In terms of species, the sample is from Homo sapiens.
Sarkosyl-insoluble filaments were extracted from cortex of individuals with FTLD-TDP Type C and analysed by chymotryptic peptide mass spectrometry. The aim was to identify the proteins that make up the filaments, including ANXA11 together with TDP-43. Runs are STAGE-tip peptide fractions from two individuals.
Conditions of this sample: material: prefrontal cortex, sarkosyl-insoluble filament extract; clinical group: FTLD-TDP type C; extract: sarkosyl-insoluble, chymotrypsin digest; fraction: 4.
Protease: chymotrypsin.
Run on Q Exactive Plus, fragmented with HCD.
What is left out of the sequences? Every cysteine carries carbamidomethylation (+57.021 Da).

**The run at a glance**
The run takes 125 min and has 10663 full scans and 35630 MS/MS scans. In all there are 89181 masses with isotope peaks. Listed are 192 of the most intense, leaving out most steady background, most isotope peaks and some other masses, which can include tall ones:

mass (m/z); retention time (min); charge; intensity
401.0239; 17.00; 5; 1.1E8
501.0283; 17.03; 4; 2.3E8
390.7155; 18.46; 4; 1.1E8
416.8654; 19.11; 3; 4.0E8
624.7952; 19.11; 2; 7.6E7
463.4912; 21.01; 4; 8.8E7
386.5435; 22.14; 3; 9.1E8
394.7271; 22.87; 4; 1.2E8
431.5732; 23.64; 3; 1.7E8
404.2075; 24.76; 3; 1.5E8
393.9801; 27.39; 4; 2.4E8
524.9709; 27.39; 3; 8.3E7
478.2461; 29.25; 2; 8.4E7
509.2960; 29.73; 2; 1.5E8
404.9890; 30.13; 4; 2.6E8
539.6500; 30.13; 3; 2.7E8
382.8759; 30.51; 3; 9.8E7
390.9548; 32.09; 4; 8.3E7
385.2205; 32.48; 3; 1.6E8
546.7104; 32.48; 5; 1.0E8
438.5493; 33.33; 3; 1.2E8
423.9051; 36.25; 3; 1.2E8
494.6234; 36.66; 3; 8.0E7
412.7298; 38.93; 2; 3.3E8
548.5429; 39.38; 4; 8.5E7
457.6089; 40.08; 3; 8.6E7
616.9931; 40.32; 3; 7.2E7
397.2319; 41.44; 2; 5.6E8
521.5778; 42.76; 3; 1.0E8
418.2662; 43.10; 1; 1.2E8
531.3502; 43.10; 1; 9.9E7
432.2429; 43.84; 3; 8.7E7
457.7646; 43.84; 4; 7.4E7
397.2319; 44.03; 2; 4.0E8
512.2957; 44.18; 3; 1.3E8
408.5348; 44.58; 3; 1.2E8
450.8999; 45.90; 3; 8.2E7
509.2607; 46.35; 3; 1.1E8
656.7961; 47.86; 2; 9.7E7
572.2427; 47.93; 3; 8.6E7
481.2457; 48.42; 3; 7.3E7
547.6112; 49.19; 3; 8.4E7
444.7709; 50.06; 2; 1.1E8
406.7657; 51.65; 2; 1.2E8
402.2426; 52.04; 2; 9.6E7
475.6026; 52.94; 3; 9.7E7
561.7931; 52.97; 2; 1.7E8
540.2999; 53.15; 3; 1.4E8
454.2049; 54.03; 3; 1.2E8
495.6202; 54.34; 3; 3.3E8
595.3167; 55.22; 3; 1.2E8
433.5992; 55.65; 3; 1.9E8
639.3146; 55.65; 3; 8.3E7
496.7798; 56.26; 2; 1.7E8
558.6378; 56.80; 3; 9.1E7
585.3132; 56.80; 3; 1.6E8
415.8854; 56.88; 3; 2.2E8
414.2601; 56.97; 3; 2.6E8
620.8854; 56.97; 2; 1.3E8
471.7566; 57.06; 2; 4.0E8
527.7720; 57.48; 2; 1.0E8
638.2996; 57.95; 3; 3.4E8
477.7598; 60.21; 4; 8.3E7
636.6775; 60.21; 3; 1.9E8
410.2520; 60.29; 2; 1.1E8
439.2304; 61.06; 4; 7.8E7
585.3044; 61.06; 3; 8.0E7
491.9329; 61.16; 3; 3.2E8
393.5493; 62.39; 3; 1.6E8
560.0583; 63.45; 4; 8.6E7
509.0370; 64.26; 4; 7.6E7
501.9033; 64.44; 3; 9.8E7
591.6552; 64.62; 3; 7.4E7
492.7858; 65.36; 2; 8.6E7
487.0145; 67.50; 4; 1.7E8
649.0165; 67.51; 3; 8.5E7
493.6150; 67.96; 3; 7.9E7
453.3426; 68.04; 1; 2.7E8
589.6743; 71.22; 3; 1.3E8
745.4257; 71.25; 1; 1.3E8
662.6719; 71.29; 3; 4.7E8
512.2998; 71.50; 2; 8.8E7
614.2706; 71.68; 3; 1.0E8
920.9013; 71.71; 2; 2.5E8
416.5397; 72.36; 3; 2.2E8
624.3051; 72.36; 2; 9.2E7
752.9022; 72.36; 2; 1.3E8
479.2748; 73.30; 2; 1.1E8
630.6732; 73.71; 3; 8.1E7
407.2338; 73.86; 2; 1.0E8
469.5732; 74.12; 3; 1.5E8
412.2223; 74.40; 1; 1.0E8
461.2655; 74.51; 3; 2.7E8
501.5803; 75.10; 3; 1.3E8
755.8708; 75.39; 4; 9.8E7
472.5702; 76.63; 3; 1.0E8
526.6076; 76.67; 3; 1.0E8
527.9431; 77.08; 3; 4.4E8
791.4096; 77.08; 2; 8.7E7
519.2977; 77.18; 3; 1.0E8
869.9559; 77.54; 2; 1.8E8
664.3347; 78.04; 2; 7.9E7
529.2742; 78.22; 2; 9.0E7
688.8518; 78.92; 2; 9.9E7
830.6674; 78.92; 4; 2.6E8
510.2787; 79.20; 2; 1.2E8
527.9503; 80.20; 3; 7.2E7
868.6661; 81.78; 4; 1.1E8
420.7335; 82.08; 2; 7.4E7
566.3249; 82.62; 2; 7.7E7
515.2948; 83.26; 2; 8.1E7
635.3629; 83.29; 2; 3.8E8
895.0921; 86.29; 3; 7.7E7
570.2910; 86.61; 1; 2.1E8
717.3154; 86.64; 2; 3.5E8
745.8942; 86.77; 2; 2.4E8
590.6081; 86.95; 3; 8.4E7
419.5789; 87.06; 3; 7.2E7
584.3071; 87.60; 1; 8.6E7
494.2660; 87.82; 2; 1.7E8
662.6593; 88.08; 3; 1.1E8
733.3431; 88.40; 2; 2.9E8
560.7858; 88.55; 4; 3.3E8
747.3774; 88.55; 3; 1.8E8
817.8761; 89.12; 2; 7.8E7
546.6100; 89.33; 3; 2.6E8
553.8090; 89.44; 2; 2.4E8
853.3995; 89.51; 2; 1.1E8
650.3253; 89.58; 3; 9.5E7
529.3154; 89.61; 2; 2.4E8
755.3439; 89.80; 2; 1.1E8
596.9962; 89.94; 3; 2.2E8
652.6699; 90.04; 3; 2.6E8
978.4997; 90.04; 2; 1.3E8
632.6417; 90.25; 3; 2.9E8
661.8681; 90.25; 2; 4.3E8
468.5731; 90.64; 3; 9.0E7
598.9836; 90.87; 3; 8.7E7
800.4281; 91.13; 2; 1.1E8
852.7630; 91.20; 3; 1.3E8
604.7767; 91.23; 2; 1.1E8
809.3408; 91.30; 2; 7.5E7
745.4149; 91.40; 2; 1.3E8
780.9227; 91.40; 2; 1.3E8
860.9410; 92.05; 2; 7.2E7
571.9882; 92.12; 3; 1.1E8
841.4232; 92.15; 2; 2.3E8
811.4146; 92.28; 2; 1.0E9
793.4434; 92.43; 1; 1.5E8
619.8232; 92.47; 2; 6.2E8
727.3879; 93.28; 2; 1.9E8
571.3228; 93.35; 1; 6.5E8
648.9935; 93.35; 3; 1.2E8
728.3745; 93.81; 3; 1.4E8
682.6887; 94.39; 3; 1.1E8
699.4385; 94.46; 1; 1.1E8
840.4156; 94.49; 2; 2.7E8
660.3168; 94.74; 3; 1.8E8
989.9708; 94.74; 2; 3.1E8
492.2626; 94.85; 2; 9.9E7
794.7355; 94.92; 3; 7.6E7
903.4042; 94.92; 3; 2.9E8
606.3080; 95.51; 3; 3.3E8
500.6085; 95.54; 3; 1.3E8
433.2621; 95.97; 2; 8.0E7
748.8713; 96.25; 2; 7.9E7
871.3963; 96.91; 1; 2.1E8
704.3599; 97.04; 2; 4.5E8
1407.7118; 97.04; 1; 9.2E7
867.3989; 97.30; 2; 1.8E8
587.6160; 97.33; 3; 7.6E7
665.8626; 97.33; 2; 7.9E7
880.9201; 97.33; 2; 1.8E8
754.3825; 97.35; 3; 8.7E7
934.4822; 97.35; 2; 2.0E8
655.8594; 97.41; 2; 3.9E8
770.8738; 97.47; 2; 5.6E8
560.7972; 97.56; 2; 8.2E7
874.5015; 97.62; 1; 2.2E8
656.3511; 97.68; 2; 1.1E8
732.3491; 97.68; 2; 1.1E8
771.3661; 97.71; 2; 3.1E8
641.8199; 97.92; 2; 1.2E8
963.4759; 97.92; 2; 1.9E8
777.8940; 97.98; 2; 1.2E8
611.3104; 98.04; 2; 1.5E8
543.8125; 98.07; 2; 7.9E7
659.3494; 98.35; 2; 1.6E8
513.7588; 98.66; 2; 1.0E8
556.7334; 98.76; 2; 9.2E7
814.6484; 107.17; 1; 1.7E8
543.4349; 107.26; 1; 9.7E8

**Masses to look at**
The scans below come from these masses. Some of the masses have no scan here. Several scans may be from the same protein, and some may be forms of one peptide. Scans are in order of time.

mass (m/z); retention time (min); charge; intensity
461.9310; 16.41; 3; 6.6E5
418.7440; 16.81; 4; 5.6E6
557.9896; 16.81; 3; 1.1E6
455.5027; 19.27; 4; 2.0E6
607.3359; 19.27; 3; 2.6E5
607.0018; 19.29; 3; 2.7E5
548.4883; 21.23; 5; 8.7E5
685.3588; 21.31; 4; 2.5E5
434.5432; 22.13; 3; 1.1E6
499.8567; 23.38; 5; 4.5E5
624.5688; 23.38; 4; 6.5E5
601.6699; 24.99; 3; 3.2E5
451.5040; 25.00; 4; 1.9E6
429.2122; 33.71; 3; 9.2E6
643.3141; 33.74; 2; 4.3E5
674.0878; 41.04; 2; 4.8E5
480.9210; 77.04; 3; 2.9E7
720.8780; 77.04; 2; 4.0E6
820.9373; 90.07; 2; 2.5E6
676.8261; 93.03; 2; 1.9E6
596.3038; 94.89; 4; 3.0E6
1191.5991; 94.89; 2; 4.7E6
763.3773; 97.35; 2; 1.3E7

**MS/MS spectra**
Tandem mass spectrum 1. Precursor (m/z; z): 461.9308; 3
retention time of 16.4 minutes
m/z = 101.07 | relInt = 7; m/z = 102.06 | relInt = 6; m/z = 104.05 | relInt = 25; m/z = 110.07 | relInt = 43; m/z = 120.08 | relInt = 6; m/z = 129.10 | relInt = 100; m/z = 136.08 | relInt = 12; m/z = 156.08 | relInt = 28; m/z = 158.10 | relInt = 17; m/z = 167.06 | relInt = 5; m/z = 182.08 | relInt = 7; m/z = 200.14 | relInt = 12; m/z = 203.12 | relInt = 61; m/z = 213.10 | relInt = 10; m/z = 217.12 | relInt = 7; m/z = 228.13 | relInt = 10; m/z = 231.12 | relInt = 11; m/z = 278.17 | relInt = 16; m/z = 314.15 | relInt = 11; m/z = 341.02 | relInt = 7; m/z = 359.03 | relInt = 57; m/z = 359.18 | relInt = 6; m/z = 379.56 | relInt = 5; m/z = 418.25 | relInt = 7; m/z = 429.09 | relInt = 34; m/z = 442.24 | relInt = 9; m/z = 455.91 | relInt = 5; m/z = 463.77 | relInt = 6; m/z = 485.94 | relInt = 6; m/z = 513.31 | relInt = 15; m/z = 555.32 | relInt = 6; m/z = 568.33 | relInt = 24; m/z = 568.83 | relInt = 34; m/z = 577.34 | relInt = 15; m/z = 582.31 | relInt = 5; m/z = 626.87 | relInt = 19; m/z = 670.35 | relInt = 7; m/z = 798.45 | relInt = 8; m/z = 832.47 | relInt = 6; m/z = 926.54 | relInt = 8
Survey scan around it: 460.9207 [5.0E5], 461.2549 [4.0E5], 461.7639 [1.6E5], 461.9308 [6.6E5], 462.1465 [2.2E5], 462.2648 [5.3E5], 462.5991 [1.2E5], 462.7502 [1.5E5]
Peaks accounted for: 101.07 = immonium Q, 104.05 = immonium M, 110.07 = immonium H, 156.08 = y1, 200.14 = int. VQ-CO, 203.12 = a2, 213.10 = y2, 228.13 = int. VQ, 231.12 = b2, 278.17 = y5 2+, 314.15 = y3, 359.18 = b3, 418.25 = y11 3+, 442.24 = y4, 463.77 = y8 2+, 513.31 = y9 2+, 555.32 = y5, 568.33 = b5-H2O, 568.83 = y10-NH3 2+, 577.34 = y10 2+, 626.87 = y11 2+, 670.35 = y6, 798.45 = y7, 926.54 = y8
What it could be:
* MVQVKKDLKTGH (prob. 99%)
Protein: TAR DNA-binding protein 43 (TARDBP, Q13148)

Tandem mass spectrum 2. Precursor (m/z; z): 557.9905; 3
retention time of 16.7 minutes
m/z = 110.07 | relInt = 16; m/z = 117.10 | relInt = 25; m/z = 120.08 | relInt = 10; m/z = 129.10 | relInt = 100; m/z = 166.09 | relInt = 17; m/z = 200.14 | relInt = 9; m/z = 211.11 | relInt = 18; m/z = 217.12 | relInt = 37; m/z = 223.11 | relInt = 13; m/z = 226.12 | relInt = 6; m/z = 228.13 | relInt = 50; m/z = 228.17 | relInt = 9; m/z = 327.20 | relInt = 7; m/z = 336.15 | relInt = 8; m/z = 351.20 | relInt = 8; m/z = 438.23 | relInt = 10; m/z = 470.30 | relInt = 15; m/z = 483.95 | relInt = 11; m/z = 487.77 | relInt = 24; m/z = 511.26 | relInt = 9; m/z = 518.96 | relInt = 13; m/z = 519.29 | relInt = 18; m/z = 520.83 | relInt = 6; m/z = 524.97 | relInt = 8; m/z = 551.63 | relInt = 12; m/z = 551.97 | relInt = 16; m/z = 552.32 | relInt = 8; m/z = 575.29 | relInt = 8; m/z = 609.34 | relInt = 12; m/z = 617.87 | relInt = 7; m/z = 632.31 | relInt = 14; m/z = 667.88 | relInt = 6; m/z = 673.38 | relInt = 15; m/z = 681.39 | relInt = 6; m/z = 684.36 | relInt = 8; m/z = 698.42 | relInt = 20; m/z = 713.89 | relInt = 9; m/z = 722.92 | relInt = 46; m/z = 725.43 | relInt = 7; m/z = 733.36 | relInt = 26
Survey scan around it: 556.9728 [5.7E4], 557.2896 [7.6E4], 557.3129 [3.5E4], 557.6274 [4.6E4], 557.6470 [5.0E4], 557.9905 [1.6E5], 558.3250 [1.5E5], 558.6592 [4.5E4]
Peaks accounted for: 110.07 = immonium H, 120.08 = immonium F, 166.09 = y1, 200.14 = a2, 211.11 = b2-NH3, 223.11 = y2, 228.13 = b2, 228.17 = int. VK, 327.20 = b3, 351.20 = y3, 438.23 = y4, 470.30 = b8 2+, 487.77 = y9 2+, 520.83 = b9 2+, 524.97 = y14 3+, 552.32 = parent-NH3 3+, 575.29 = y5, 609.34 = y11 2+, 617.87 = b11 2+, 632.31 = y6, 673.38 = y12 2+, 681.39 = b6-NH3, 698.42 = b6, 722.92 = y13 2+, 725.43 = b13 2+, 733.36 = y7
What it could be:
* VQVKKDLKTGHSKGF (prob. 99%)
Protein: TAR DNA-binding protein 43 (TARDBP, Q13148)

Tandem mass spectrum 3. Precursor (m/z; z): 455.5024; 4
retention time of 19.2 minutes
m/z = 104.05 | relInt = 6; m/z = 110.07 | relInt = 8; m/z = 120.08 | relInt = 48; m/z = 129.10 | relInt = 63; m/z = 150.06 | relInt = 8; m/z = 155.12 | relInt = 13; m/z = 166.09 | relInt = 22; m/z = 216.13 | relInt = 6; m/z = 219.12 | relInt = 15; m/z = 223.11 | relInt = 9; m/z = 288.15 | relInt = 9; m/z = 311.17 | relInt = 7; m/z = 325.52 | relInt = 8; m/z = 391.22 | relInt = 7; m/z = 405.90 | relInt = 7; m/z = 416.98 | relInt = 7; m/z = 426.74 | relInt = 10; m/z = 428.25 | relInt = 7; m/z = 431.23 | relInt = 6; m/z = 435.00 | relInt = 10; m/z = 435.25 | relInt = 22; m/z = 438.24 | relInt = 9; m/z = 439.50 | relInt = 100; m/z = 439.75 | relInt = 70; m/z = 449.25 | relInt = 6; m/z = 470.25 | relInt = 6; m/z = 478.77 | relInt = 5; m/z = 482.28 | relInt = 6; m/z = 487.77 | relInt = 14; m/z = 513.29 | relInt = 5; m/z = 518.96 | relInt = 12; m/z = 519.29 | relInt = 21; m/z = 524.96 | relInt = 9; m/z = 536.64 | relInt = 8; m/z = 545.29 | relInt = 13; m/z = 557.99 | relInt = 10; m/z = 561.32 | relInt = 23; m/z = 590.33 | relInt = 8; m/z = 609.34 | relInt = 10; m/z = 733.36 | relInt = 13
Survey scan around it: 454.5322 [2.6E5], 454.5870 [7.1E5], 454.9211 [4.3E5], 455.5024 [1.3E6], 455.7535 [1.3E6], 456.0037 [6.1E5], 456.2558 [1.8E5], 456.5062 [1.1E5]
Against scan 2, this peptide measures about 147.03 Da heavier. The peaks in common include that scan's y1, y2, y4, y7, y9 2+, y11 2+ and y14 3+.
Peaks accounted for: 104.05 = immonium M, 110.07 = immonium H, 120.08 = immonium F, 166.09 = y1, 219.12 = a2, 223.11 = y2, 288.15 = y5 2+, 311.17 = b3-CH4SO, 325.52 = y9 3+, 431.23 = y8 2+, 438.24 = y4, 439.50 = parent-CH4SO 4+, 439.75 = parent-CH4SO 4+ isotope, 449.25 = y12 3+, 478.77 = y9-H2O 2+, 482.28 = y13 3+, 487.77 = y9 2+, 524.96 = y14 3+, 545.29 = y10 2+, 557.99 = y15 3+, 609.34 = y11 2+, 733.36 = y7
What it could be:
* M(ox)VQVKKDLKTGHSKGF (prob. 99%)
Protein: TAR DNA-binding protein 43 (TARDBP, Q13148)

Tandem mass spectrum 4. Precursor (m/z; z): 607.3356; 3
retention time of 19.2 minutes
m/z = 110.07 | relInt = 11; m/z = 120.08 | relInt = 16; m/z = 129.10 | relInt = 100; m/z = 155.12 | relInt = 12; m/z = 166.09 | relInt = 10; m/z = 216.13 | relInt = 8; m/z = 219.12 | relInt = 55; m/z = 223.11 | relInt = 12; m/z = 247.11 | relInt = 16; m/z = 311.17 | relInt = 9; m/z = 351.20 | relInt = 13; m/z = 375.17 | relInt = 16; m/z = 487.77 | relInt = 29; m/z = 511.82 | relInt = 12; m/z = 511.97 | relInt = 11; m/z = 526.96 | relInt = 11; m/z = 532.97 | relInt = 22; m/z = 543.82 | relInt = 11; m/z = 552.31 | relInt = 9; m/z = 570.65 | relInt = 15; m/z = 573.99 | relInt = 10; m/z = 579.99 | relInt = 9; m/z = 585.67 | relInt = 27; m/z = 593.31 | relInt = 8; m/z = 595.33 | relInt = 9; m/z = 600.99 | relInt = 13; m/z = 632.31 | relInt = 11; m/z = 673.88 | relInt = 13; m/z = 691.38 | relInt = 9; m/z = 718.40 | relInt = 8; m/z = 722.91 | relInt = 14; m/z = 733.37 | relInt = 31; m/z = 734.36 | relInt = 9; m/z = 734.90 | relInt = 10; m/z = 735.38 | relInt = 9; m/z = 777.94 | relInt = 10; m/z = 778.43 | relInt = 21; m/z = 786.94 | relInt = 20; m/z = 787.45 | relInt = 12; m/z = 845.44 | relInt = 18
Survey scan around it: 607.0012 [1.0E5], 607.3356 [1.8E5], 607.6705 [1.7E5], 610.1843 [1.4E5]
Peaks accounted for: 110.07 = immonium H, 120.08 = immonium F, 166.09 = y1, 216.13 = int. SK, 219.12 = a2, 223.11 = y2, 247.11 = b2, 311.17 = b3-CH4SO, 351.20 = y3, 375.17 = b3, 487.77 = y9 2+, 543.82 = b9 2+, 600.99 = parent-H2O 3+, 632.31 = y6, 691.38 = b12 2+, 722.91 = y13 2+, 733.37 = y7, 734.90 = b13 2+, 777.94 = y14-H2O 2+, 778.43 = y14-NH3 2+, 786.94 = y14 2+, 845.44 = b7
What it could be:
* M(ox)VQVKKDLKTGHSKGF at M+1 (prob. 99%)
Protein: TAR DNA-binding protein 43 (TARDBP, Q13148)

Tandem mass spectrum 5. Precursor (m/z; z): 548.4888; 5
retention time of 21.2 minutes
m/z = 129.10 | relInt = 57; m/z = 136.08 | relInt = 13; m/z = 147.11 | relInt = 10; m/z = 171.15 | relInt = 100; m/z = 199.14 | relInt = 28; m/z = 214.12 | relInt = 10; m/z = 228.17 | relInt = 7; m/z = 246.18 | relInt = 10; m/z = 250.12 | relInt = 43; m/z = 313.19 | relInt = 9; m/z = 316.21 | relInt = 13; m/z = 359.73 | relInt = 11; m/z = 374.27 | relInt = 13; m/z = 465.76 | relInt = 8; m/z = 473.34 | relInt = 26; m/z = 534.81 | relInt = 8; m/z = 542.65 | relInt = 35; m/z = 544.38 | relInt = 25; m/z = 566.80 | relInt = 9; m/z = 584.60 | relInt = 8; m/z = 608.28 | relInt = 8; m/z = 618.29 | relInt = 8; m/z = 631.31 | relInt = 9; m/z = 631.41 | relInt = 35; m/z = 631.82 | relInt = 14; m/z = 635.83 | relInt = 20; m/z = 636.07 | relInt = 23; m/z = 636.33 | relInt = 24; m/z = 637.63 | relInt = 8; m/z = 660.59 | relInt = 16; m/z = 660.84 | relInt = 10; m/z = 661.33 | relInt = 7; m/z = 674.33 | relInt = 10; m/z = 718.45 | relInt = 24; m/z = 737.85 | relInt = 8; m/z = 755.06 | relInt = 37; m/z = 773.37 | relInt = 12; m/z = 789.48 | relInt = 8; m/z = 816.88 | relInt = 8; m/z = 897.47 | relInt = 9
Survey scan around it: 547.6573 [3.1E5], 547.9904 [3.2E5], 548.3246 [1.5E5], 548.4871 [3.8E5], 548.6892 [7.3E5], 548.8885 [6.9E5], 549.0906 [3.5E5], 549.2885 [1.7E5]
Peaks accounted for: 129.10 = y1-H2O, 136.08 = immonium Y, 147.11 = y1, 171.15 = a2, 199.14 = b2, 214.12 = int. VN, 228.17 = y2-H2O, 246.18 = y2, 313.19 = b3, 316.21 = y6 2+, 359.73 = y7 2+, 374.27 = y3, 473.34 = y4, 544.38 = y5, 631.41 = y6, 674.33 = b17 3+, 718.45 = y7, 755.06 = y20 3+, 789.48 = y8
What it could be:
* VVNYPKDNKRKM(ox)DETDASSAVKVK (prob. 90%)
Protein: TAR DNA-binding protein 43 (TARDBP, Q13148)

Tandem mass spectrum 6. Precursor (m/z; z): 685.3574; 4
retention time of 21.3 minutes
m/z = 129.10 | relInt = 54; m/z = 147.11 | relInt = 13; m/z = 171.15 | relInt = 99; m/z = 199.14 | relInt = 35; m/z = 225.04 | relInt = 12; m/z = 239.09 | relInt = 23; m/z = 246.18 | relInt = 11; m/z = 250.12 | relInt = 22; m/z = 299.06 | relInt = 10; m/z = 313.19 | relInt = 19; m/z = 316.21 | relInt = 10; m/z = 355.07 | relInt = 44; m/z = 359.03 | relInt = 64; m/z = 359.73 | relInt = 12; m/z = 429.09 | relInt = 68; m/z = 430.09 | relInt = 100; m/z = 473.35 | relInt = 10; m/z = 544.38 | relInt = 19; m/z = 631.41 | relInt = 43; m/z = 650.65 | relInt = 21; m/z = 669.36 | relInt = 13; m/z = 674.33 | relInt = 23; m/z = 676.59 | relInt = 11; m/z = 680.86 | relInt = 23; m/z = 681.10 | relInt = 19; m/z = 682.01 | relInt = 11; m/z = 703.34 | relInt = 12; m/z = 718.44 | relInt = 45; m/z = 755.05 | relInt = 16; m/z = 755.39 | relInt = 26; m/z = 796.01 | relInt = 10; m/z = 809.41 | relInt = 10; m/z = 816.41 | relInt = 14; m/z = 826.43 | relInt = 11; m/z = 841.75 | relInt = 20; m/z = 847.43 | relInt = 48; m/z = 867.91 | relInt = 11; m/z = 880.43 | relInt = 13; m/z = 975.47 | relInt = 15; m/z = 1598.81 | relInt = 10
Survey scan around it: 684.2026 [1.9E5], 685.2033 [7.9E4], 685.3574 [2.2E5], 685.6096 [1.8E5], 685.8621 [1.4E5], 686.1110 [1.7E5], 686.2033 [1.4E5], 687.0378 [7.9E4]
The same neutral mass as scan 5, in a different charge state and at about the same time. The peaks in common include scan 5's y2, y4, y5, y6, y6 2+, y7, y7 2+ and y20 3+.
Peaks accounted for: 129.10 = y1-H2O, 147.11 = y1, 171.15 = a2, 199.14 = b2, 246.18 = y2, 313.19 = b3, 316.21 = y6 2+, 359.73 = y7 2+, 473.35 = y4, 544.38 = y5, 631.41 = y6, 650.65 = b16 3+, 669.36 = parent-CH4SO 4+, 674.33 = b17 3+, 680.86 = parent-H2O 4+, 681.10 = parent-NH3 4+, 703.34 = b18 3+, 718.44 = y7, 755.05 = y20 3+, 755.39 = y20 3+ isotope, 809.41 = y21 3+, 816.41 = b7, 847.43 = y22 3+, 975.47 = b16 2+
What it could be:
* VVNYPKDNKRKM(ox)DETDASSAVKVK (prob. 90%)
Protein: TAR DNA-binding protein 43 (TARDBP, Q13148)

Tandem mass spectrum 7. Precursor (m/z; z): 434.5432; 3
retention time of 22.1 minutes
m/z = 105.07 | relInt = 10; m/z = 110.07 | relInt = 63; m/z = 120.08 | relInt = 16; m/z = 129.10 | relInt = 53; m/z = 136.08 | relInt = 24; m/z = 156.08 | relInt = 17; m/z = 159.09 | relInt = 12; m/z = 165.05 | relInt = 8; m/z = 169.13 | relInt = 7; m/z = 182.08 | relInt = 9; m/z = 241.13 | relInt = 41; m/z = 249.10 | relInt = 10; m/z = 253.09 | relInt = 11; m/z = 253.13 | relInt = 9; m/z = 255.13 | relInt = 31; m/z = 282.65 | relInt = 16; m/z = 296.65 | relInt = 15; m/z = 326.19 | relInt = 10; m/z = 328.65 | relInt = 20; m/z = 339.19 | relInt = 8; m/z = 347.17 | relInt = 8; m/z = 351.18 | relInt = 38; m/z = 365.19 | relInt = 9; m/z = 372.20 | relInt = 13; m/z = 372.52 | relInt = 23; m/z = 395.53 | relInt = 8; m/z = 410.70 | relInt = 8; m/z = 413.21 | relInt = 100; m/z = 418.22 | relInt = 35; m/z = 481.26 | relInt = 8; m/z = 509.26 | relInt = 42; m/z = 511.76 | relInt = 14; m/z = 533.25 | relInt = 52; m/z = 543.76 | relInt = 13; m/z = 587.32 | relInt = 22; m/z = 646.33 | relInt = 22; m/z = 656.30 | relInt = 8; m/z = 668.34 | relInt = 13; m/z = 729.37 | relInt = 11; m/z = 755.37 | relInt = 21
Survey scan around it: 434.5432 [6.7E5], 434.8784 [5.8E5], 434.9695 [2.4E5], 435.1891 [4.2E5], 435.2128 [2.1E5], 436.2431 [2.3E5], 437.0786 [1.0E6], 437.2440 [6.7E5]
Peaks accounted for: 110.07 = immonium H, 159.09 = immonium W, 255.13 = b4 2+, 328.65 = b5 2+, 372.20 = b3, 413.21 = parent-CH4SO 3+, 418.22 = y3, 481.26 = a4, 509.26 = b4, 533.25 = y4, 646.33 = y5, 729.37 = y6-CH4SO
What it could be:
* SQRHM(ox)IDGRW (prob. 99%)
Protein: TAR DNA-binding protein 43 (TARDBP, Q13148)

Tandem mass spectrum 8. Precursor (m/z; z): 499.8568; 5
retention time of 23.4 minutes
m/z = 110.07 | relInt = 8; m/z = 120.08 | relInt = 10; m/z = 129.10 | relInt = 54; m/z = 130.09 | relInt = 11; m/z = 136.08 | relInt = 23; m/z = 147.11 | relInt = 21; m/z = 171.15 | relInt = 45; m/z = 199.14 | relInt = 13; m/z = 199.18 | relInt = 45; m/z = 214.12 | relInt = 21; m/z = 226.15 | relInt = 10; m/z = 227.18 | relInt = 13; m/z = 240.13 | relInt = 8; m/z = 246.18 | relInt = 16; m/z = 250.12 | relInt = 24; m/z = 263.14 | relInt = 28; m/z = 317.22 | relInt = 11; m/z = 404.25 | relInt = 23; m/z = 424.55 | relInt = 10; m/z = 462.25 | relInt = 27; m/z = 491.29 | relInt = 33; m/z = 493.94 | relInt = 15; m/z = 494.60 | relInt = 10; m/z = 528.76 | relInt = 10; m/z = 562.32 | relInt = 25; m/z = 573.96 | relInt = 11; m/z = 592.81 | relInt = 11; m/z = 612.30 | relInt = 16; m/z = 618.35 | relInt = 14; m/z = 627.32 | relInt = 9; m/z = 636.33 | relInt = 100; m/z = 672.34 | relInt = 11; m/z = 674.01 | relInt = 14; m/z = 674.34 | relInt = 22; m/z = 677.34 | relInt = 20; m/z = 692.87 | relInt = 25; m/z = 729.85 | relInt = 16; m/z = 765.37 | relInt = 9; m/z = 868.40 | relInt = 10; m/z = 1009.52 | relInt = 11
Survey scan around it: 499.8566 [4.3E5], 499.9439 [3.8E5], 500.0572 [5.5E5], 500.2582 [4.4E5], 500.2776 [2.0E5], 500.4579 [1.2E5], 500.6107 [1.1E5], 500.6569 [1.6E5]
Relative to scan 6, the neutral mass is about 243.15 Da lighter. Shared peaks include scan 6's b2, y1 and y2. Moved by the same mass, divided by the ion's charge: that scan's y20 3+ to 674.01 (y18 3+ here).
Peaks accounted for: 129.10 = y1-H2O, 130.09 = y1-NH3, 136.08 = immonium Y, 147.11 = y1, 171.15 = a2, 199.14 = b2, 246.18 = y2, 317.22 = y3, 404.25 = y4, 491.29 = y5, 562.32 = y6, 674.01 = y18 3+, 674.34 = y18 3+ isotope, 677.34 = y7
What it could be:
* VVNYPKDNKRKMDETDASSAVK (prob. 90%)
Protein: TAR DNA-binding protein 43 (TARDBP, Q13148)

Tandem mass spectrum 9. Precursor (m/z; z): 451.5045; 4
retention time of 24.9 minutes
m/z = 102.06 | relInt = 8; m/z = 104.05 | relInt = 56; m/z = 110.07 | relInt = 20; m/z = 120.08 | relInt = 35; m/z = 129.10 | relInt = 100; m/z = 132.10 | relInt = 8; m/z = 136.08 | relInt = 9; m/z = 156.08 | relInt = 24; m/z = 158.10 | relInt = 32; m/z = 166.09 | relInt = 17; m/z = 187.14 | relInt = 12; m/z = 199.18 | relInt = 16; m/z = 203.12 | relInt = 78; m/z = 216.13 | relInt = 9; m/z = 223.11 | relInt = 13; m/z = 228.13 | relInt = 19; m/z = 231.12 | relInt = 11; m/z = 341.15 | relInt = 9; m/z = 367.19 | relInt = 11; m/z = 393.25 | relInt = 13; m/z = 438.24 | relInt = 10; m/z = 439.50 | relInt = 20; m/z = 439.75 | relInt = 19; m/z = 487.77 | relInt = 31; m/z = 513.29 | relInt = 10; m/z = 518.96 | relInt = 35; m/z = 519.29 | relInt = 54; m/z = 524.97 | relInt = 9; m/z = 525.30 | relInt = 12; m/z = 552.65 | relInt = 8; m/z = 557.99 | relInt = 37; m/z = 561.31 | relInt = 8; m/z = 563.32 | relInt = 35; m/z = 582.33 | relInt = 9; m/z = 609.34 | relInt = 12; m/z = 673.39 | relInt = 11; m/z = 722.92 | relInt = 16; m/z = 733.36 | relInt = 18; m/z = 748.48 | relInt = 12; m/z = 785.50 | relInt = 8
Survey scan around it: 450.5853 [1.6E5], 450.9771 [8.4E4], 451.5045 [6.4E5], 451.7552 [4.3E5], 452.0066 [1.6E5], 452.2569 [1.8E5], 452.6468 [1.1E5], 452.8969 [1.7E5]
Against scan 3, this peptide measures about 15.99 Da lighter. The peaks in common include scan 3's y1, y2, y4, y7, y9 2+, y11 2+, y14 3+ and y15 3+.
Peaks accounted for: 104.05 = immonium M, 110.07 = immonium H, 120.08 = immonium F, 166.09 = y1, 203.12 = a2, 216.13 = int. SK, 223.11 = y2, 228.13 = int. VQ, 231.12 = b2, 367.19 = y7 2+, 438.24 = y4, 487.77 = y9 2+, 524.97 = y14 3+, 525.30 = y14 3+ isotope, 557.99 = y15 3+, 609.34 = y11 2+, 673.39 = y12 2+, 722.92 = y13 2+, 733.36 = y7
What it could be:
* MVQVKKDLKTGHSKGF (prob. 99%)
Protein: TAR DNA-binding protein 43 (TARDBP, Q13148)

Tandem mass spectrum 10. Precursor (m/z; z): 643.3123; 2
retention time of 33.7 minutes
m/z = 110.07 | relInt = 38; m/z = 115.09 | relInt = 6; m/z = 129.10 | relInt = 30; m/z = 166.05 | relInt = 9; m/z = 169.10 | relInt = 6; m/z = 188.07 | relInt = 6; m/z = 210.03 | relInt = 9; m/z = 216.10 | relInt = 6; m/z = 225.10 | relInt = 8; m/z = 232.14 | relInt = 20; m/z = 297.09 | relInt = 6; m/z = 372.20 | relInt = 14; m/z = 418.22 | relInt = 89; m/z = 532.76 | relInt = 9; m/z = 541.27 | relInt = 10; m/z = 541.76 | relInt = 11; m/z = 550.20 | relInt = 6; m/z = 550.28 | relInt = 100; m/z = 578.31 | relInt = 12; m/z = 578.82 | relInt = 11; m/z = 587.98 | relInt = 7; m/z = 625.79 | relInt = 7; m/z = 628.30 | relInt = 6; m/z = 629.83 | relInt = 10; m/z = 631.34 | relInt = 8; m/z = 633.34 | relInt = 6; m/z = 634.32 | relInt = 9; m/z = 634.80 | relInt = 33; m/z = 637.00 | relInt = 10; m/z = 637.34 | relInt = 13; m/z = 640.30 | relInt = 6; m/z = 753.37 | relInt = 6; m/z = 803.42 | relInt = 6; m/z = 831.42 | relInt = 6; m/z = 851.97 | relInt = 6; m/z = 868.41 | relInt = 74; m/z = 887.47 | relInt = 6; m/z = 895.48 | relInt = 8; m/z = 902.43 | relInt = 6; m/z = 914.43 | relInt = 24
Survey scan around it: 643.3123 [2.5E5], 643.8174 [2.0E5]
Peaks accounted for: 110.07 = immonium H, 216.10 = b2, 372.20 = b3, 418.22 = y3, 532.76 = b9-NH3 2+, 541.27 = b9 2+, 541.76 = b9 2+ isotope, 634.32 = parent-H2O 2+, 634.80 = parent-NH3 2+, 640.30 = b5, 753.37 = b6, 868.41 = b7, 914.43 = y7
What it could be:
* SQRHMIDGRW (prob. 99%)
Protein: TAR DNA-binding protein 43 (TARDBP, Q13148)

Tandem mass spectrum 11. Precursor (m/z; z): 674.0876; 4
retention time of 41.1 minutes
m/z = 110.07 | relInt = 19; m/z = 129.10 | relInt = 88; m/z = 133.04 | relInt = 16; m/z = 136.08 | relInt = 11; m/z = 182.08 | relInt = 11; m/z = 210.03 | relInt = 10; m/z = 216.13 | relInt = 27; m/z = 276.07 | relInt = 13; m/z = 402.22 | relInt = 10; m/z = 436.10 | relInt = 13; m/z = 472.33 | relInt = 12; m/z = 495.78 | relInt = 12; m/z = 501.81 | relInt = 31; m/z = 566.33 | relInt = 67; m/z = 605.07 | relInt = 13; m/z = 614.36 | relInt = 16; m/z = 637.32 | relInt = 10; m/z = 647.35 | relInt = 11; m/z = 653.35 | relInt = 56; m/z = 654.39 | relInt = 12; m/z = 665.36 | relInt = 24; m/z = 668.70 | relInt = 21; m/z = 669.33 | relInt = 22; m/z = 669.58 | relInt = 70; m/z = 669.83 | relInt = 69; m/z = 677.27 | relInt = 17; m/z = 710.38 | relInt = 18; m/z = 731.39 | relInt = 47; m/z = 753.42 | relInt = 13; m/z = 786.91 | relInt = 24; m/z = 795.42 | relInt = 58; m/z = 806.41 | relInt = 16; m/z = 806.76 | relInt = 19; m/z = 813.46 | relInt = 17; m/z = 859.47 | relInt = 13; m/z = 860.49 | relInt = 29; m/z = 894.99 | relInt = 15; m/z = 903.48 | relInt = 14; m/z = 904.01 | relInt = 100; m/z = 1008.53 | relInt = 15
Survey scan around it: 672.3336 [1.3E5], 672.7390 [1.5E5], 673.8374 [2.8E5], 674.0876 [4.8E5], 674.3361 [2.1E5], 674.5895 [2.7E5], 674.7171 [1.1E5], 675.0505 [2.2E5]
Peaks accounted for: 133.04 = a1, 216.13 = int. SK, 276.07 = b2, 402.22 = int. CKL, 436.10 = b3, 501.81 = y8 2+, 566.33 = y9 2+, 605.07 = y20 4+, 669.33 = parent-H2O 4+, 669.58 = parent-NH3 4+, 669.83 = parent-NH3 4+ isotope, 677.27 = b5, 710.38 = y18 3+, 731.39 = y12 2+, 786.91 = y13-NH3 2+, 795.42 = y13 2+, 859.47 = y14 2+, 1008.53 = y17 2+
What it could be:
* CDCKLPNSKQSQDEPLRSRKVF at M+1 (prob. 90%)
Protein: TAR DNA-binding protein 43 (TARDBP, Q13148)

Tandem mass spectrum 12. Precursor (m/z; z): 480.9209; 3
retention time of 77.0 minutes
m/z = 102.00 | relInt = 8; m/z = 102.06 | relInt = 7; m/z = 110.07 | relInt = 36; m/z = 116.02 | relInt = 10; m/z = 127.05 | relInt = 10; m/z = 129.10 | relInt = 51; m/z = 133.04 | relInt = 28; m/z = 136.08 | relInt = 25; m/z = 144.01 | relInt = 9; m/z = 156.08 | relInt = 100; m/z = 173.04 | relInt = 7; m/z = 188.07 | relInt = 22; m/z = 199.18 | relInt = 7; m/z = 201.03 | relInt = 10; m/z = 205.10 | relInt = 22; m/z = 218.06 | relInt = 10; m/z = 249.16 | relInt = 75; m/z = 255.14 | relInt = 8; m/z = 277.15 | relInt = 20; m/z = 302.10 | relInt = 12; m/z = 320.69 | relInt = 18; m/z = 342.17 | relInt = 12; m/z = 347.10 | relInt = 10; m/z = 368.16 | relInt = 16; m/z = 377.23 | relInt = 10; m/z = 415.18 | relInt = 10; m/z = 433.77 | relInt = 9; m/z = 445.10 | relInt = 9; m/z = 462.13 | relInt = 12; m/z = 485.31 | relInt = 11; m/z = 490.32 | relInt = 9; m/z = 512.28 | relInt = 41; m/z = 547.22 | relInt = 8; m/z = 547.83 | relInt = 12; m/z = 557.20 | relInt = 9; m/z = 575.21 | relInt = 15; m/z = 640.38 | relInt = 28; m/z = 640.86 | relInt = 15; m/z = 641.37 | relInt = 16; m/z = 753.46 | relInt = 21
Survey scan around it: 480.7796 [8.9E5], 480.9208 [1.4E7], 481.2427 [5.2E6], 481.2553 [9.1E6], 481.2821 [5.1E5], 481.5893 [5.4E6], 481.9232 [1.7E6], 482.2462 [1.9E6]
Peaks accounted for: 102.06 = immonium E, 110.07 = immonium H, 133.04 = a1, 156.08 = y1, 218.06 = b2, 255.14 = y2, 302.10 = int. GED, 320.69 = y6 2+, 347.10 = b3, 377.23 = y7 2+, 415.18 = int. GEDL, 433.77 = y8 2+, 462.13 = b4, 490.32 = y9 2+, 512.28 = y5, 547.22 = a5, 547.83 = y10 2+, 557.20 = b5-H2O, 575.21 = b5, 640.38 = y6, 640.86 = y12 2+, 753.46 = y7
What it could be:
* CGEDLIIKGISVH (prob. 99%)
Protein: TAR DNA-binding protein 43 (TARDBP, Q13148)

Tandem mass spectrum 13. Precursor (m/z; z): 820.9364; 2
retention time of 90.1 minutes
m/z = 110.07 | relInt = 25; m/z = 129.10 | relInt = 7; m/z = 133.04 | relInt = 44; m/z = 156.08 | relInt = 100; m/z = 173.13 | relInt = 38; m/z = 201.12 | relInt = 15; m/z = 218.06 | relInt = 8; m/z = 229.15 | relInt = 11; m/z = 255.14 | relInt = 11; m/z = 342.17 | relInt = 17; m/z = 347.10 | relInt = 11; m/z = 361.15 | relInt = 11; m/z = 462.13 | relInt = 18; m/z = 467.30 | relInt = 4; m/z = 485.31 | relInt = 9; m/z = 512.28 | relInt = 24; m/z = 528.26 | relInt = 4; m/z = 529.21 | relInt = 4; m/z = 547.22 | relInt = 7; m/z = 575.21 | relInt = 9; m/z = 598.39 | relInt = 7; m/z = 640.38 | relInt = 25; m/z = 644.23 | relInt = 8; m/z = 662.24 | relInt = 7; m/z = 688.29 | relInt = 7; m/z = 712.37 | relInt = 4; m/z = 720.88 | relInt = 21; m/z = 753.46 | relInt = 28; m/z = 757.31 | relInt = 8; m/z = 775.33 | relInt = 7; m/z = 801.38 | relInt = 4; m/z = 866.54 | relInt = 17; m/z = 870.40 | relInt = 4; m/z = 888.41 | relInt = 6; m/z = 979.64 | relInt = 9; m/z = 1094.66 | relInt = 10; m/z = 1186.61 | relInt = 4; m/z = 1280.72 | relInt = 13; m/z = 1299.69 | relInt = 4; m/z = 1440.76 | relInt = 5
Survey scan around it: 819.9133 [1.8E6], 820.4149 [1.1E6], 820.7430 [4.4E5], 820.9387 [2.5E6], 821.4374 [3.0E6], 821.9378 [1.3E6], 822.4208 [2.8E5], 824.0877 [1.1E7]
Compared with scan 12, this peptide measures about 200.12 Da heavier. The peaks in common include that scan's y1, y2, y5, y6 and y7. Moved by the same mass: scan 12's b3 to 547.22 (b5 here), b4 to 662.24 (b6 here), b5 to 775.33 (b7 here).
Peaks accounted for: 110.07 = immonium H, 133.04 = immonium C(cam), 156.08 = y1, 173.13 = a2, 201.12 = b2, 218.06 = int. CG, 255.14 = y2, 342.17 = y3, 347.10 = int. CGE, 361.15 = b3, 462.13 = int. CGED, 512.28 = y5, 529.21 = b5-H2O, 547.22 = b5, 640.38 = y6, 644.23 = b6-H2O, 662.24 = b6, 712.37 = y13-NH3 2+, 720.88 = y13 2+, 753.46 = y7, 757.31 = b7-H2O, 775.33 = b7, 866.54 = y8, 870.40 = b8-H2O, 888.41 = b8, 979.64 = y9, 1094.66 = y10, 1186.61 = b11, 1280.72 = y12, 1299.69 = b12, 1440.76 = y13
What it could be:
* SLCGEDLIIKGISVH (prob. 90%)

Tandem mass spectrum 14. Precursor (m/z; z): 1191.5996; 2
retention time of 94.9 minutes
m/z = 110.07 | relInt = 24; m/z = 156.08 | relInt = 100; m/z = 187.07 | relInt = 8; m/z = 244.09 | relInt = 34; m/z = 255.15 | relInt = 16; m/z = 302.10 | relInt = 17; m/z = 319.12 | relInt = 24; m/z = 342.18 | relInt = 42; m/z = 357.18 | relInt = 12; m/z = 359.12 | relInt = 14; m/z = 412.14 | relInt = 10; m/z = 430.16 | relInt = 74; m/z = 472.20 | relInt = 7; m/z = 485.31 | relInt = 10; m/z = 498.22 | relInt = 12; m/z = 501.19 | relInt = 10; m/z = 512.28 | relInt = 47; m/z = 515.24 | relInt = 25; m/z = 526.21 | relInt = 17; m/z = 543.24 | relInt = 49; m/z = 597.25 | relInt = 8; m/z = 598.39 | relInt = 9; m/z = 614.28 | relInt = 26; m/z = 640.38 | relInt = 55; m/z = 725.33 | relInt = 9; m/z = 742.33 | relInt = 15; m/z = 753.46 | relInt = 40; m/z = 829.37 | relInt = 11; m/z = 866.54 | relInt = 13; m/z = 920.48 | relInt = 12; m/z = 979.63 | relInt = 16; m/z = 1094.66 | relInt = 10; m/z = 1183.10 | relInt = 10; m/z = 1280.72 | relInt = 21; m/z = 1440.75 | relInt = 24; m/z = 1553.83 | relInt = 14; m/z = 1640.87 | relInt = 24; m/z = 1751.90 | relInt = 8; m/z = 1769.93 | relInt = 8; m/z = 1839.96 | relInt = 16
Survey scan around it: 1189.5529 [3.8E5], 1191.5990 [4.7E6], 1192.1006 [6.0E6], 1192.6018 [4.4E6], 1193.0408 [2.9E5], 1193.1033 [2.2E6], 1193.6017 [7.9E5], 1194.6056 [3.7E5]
Relative to scan 13, the neutral mass is about 741.33 Da heavier. Shared peaks include that scan's y5, y6, y7, y8, y9, y10, y12 and y13.
Peaks accounted for: 110.07 = immonium H, 156.08 = y1, 187.07 = b2, 244.09 = int. DQ, 255.15 = y2, 302.10 = b3, 342.18 = y3, 357.18 = int. DQI, 359.12 = int. DDQ, 412.14 = b4-H2O, 430.16 = b4, 472.20 = int. DDQI, 512.28 = y5, 515.24 = a5, 526.21 = b5-NH3, 543.24 = b5, 597.25 = b6-NH3, 614.28 = b6, 640.38 = y6, 742.33 = b7, 753.46 = y7, 829.37 = b8, 866.54 = y8, 920.48 = y17 2+, 979.63 = y9, 1094.66 = y10, 1280.72 = y12, 1440.75 = y13, 1553.83 = y14, 1640.87 = y15, 1751.90 = y16-NH3, 1839.96 = y17
What it could be:
* ADDQIAQSLCGEDLIIKGISVH (prob. 99%)
Protein: TAR DNA-binding protein 43 (TARDBP, Q13148)

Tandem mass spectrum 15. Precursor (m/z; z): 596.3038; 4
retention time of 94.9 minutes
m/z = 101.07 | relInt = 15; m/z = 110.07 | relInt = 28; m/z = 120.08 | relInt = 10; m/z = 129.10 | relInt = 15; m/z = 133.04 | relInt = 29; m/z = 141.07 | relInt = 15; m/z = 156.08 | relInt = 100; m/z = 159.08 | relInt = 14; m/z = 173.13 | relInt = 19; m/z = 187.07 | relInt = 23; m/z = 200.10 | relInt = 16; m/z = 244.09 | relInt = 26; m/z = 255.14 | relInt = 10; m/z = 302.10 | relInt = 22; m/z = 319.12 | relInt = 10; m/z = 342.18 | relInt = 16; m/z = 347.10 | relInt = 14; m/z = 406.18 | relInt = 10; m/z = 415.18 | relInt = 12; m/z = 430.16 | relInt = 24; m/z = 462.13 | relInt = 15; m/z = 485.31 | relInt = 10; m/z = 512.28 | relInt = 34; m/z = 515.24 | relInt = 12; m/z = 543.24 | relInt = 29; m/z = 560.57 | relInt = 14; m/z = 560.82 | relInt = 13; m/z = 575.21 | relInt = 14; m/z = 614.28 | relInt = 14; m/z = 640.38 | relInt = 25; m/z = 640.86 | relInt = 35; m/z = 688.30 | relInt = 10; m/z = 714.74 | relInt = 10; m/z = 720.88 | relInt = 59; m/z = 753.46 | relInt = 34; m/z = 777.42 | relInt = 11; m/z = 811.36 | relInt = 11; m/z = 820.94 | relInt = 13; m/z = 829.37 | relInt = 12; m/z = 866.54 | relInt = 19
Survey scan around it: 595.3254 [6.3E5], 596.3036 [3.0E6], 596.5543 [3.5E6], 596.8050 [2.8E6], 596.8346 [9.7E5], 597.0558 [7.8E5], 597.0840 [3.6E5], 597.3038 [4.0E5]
Same neutral mass as scan 14, at another charge and at about the same time. Shared peaks include scan 14's b8, y1, y2, y3, y5, y6, y7 and y8.
Peaks accounted for: 101.07 = immonium Q, 110.07 = immonium H, 133.04 = immonium C(cam), 156.08 = y1, 159.08 = a2, 187.07 = b2, 200.10 = int. AQ, 244.09 = int. DQ, 255.14 = y2, 302.10 = b3, 342.18 = y3, 347.10 = int. CGE, 415.18 = int. GEDL, 430.16 = b4, 462.13 = int. CGED, 512.28 = y5, 515.24 = a5, 543.24 = b5, 614.28 = b6, 640.38 = y6, 640.86 = y12 2+, 720.88 = y13 2+, 753.46 = y7, 777.42 = y14 2+, 811.36 = b8-H2O, 820.94 = y15 2+, 829.37 = b8, 866.54 = y8
What it could be:
* ADDQIAQSLCGEDLIIKGISVH (prob. 99%)
Protein: TAR DNA-binding protein 43 (TARDBP, Q13148)

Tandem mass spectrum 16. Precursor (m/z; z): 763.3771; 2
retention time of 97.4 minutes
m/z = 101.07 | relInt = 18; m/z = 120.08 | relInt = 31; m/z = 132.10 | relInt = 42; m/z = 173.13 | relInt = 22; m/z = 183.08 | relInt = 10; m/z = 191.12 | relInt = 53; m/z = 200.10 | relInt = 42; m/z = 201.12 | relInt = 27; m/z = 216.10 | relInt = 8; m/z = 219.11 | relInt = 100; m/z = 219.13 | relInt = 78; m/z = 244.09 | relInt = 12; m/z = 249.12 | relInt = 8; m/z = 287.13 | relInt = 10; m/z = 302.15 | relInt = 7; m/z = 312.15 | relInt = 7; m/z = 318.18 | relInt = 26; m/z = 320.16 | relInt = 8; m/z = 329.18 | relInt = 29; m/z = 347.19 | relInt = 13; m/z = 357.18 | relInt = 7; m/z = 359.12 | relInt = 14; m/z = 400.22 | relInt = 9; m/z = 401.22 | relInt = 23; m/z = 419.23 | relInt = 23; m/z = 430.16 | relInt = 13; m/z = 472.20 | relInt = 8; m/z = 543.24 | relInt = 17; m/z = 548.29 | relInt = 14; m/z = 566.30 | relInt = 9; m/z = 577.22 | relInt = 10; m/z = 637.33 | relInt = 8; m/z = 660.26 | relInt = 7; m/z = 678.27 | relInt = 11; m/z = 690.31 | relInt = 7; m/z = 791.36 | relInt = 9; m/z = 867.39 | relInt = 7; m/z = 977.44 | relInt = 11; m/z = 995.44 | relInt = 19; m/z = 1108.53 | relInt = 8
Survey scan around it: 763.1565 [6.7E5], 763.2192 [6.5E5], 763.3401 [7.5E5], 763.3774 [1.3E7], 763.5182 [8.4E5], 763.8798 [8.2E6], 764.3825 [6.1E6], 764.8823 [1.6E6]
Peaks accounted for: 101.07 = immonium Q, 120.08 = immonium F, 132.10 = y1, 191.12 = a2, 200.10 = int. AQ, 201.12 = y2-H2O, 216.10 = int. QS, 219.11 = b2, 219.13 = y2, 244.09 = int. DQ, 249.12 = int. TF, 287.13 = int. AQS, 302.15 = int. TFA-H2O, 318.18 = b3, 320.16 = int. TFA, 329.18 = y3-H2O, 347.19 = y3, 357.18 = int. DQI, 359.12 = int. DDQ, 400.22 = y4-H2O, 401.22 = b4-H2O, 419.23 = b4, 430.16 = int. ADDQ, 472.20 = int. DDQI, 548.29 = b5-H2O, 566.30 = b5, 637.33 = b6, 867.39 = b8, 977.44 = b9-H2O, 995.44 = b9, 1108.53 = b10
What it could be:
* AFVTFADDQIAQSL (prob. 99%)
Protein: TAR DNA-binding protein 43 (TARDBP, Q13148)

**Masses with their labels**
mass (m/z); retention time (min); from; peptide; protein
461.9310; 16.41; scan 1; MVQVKKDLKTGH; TARDBP
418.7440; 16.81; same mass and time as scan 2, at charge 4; VQVKKDLKTGHSKGF; TARDBP
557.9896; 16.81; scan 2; VQVKKDLKTGHSKGF; TARDBP
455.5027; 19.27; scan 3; M(ox)VQVKKDLKTGHSKGF; TARDBP
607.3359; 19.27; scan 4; M(ox)VQVKKDLKTGHSKGF at M+1; TARDBP
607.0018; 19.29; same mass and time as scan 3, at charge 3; M(ox)VQVKKDLKTGHSKGF; TARDBP
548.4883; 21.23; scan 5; VVNYPKDNKRKM(ox)DETDASSAVKVK; TARDBP
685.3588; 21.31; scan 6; VVNYPKDNKRKM(ox)DETDASSAVKVK; TARDBP
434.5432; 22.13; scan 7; SQRHM(ox)IDGRW; TARDBP
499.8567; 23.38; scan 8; VVNYPKDNKRKMDETDASSAVK; TARDBP
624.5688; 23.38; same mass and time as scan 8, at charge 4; VVNYPKDNKRKMDETDASSAVK; TARDBP
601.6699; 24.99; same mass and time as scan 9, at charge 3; MVQVKKDLKTGHSKGF; TARDBP
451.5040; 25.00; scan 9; MVQVKKDLKTGHSKGF; TARDBP
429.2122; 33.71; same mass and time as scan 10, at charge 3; SQRHMIDGRW; TARDBP
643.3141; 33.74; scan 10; SQRHMIDGRW; TARDBP
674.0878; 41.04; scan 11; CDCKLPNSKQSQDEPLRSRKVF at M+1; TARDBP
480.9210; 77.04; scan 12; CGEDLIIKGISVH; TARDBP
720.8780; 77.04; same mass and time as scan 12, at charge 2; CGEDLIIKGISVH; TARDBP
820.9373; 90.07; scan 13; SLCGEDLIIKGISVH; -
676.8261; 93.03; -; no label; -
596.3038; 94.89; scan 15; ADDQIAQSLCGEDLIIKGISVH; TARDBP
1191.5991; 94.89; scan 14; ADDQIAQSLCGEDLIIKGISVH; TARDBP
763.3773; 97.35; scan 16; AFVTFADDQIAQSL; TARDBP

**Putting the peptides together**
- Scans 1, 2, 3, 4, 5, 6, 7, 8, 9, 10, 11, 12, 14, 15 and 16: 10 peptides of TAR DNA-binding protein 43 (TARDBP, Q13148). These scans cover residues 74-97, 132-147, 163-194 and 230-256 of its 414 residues.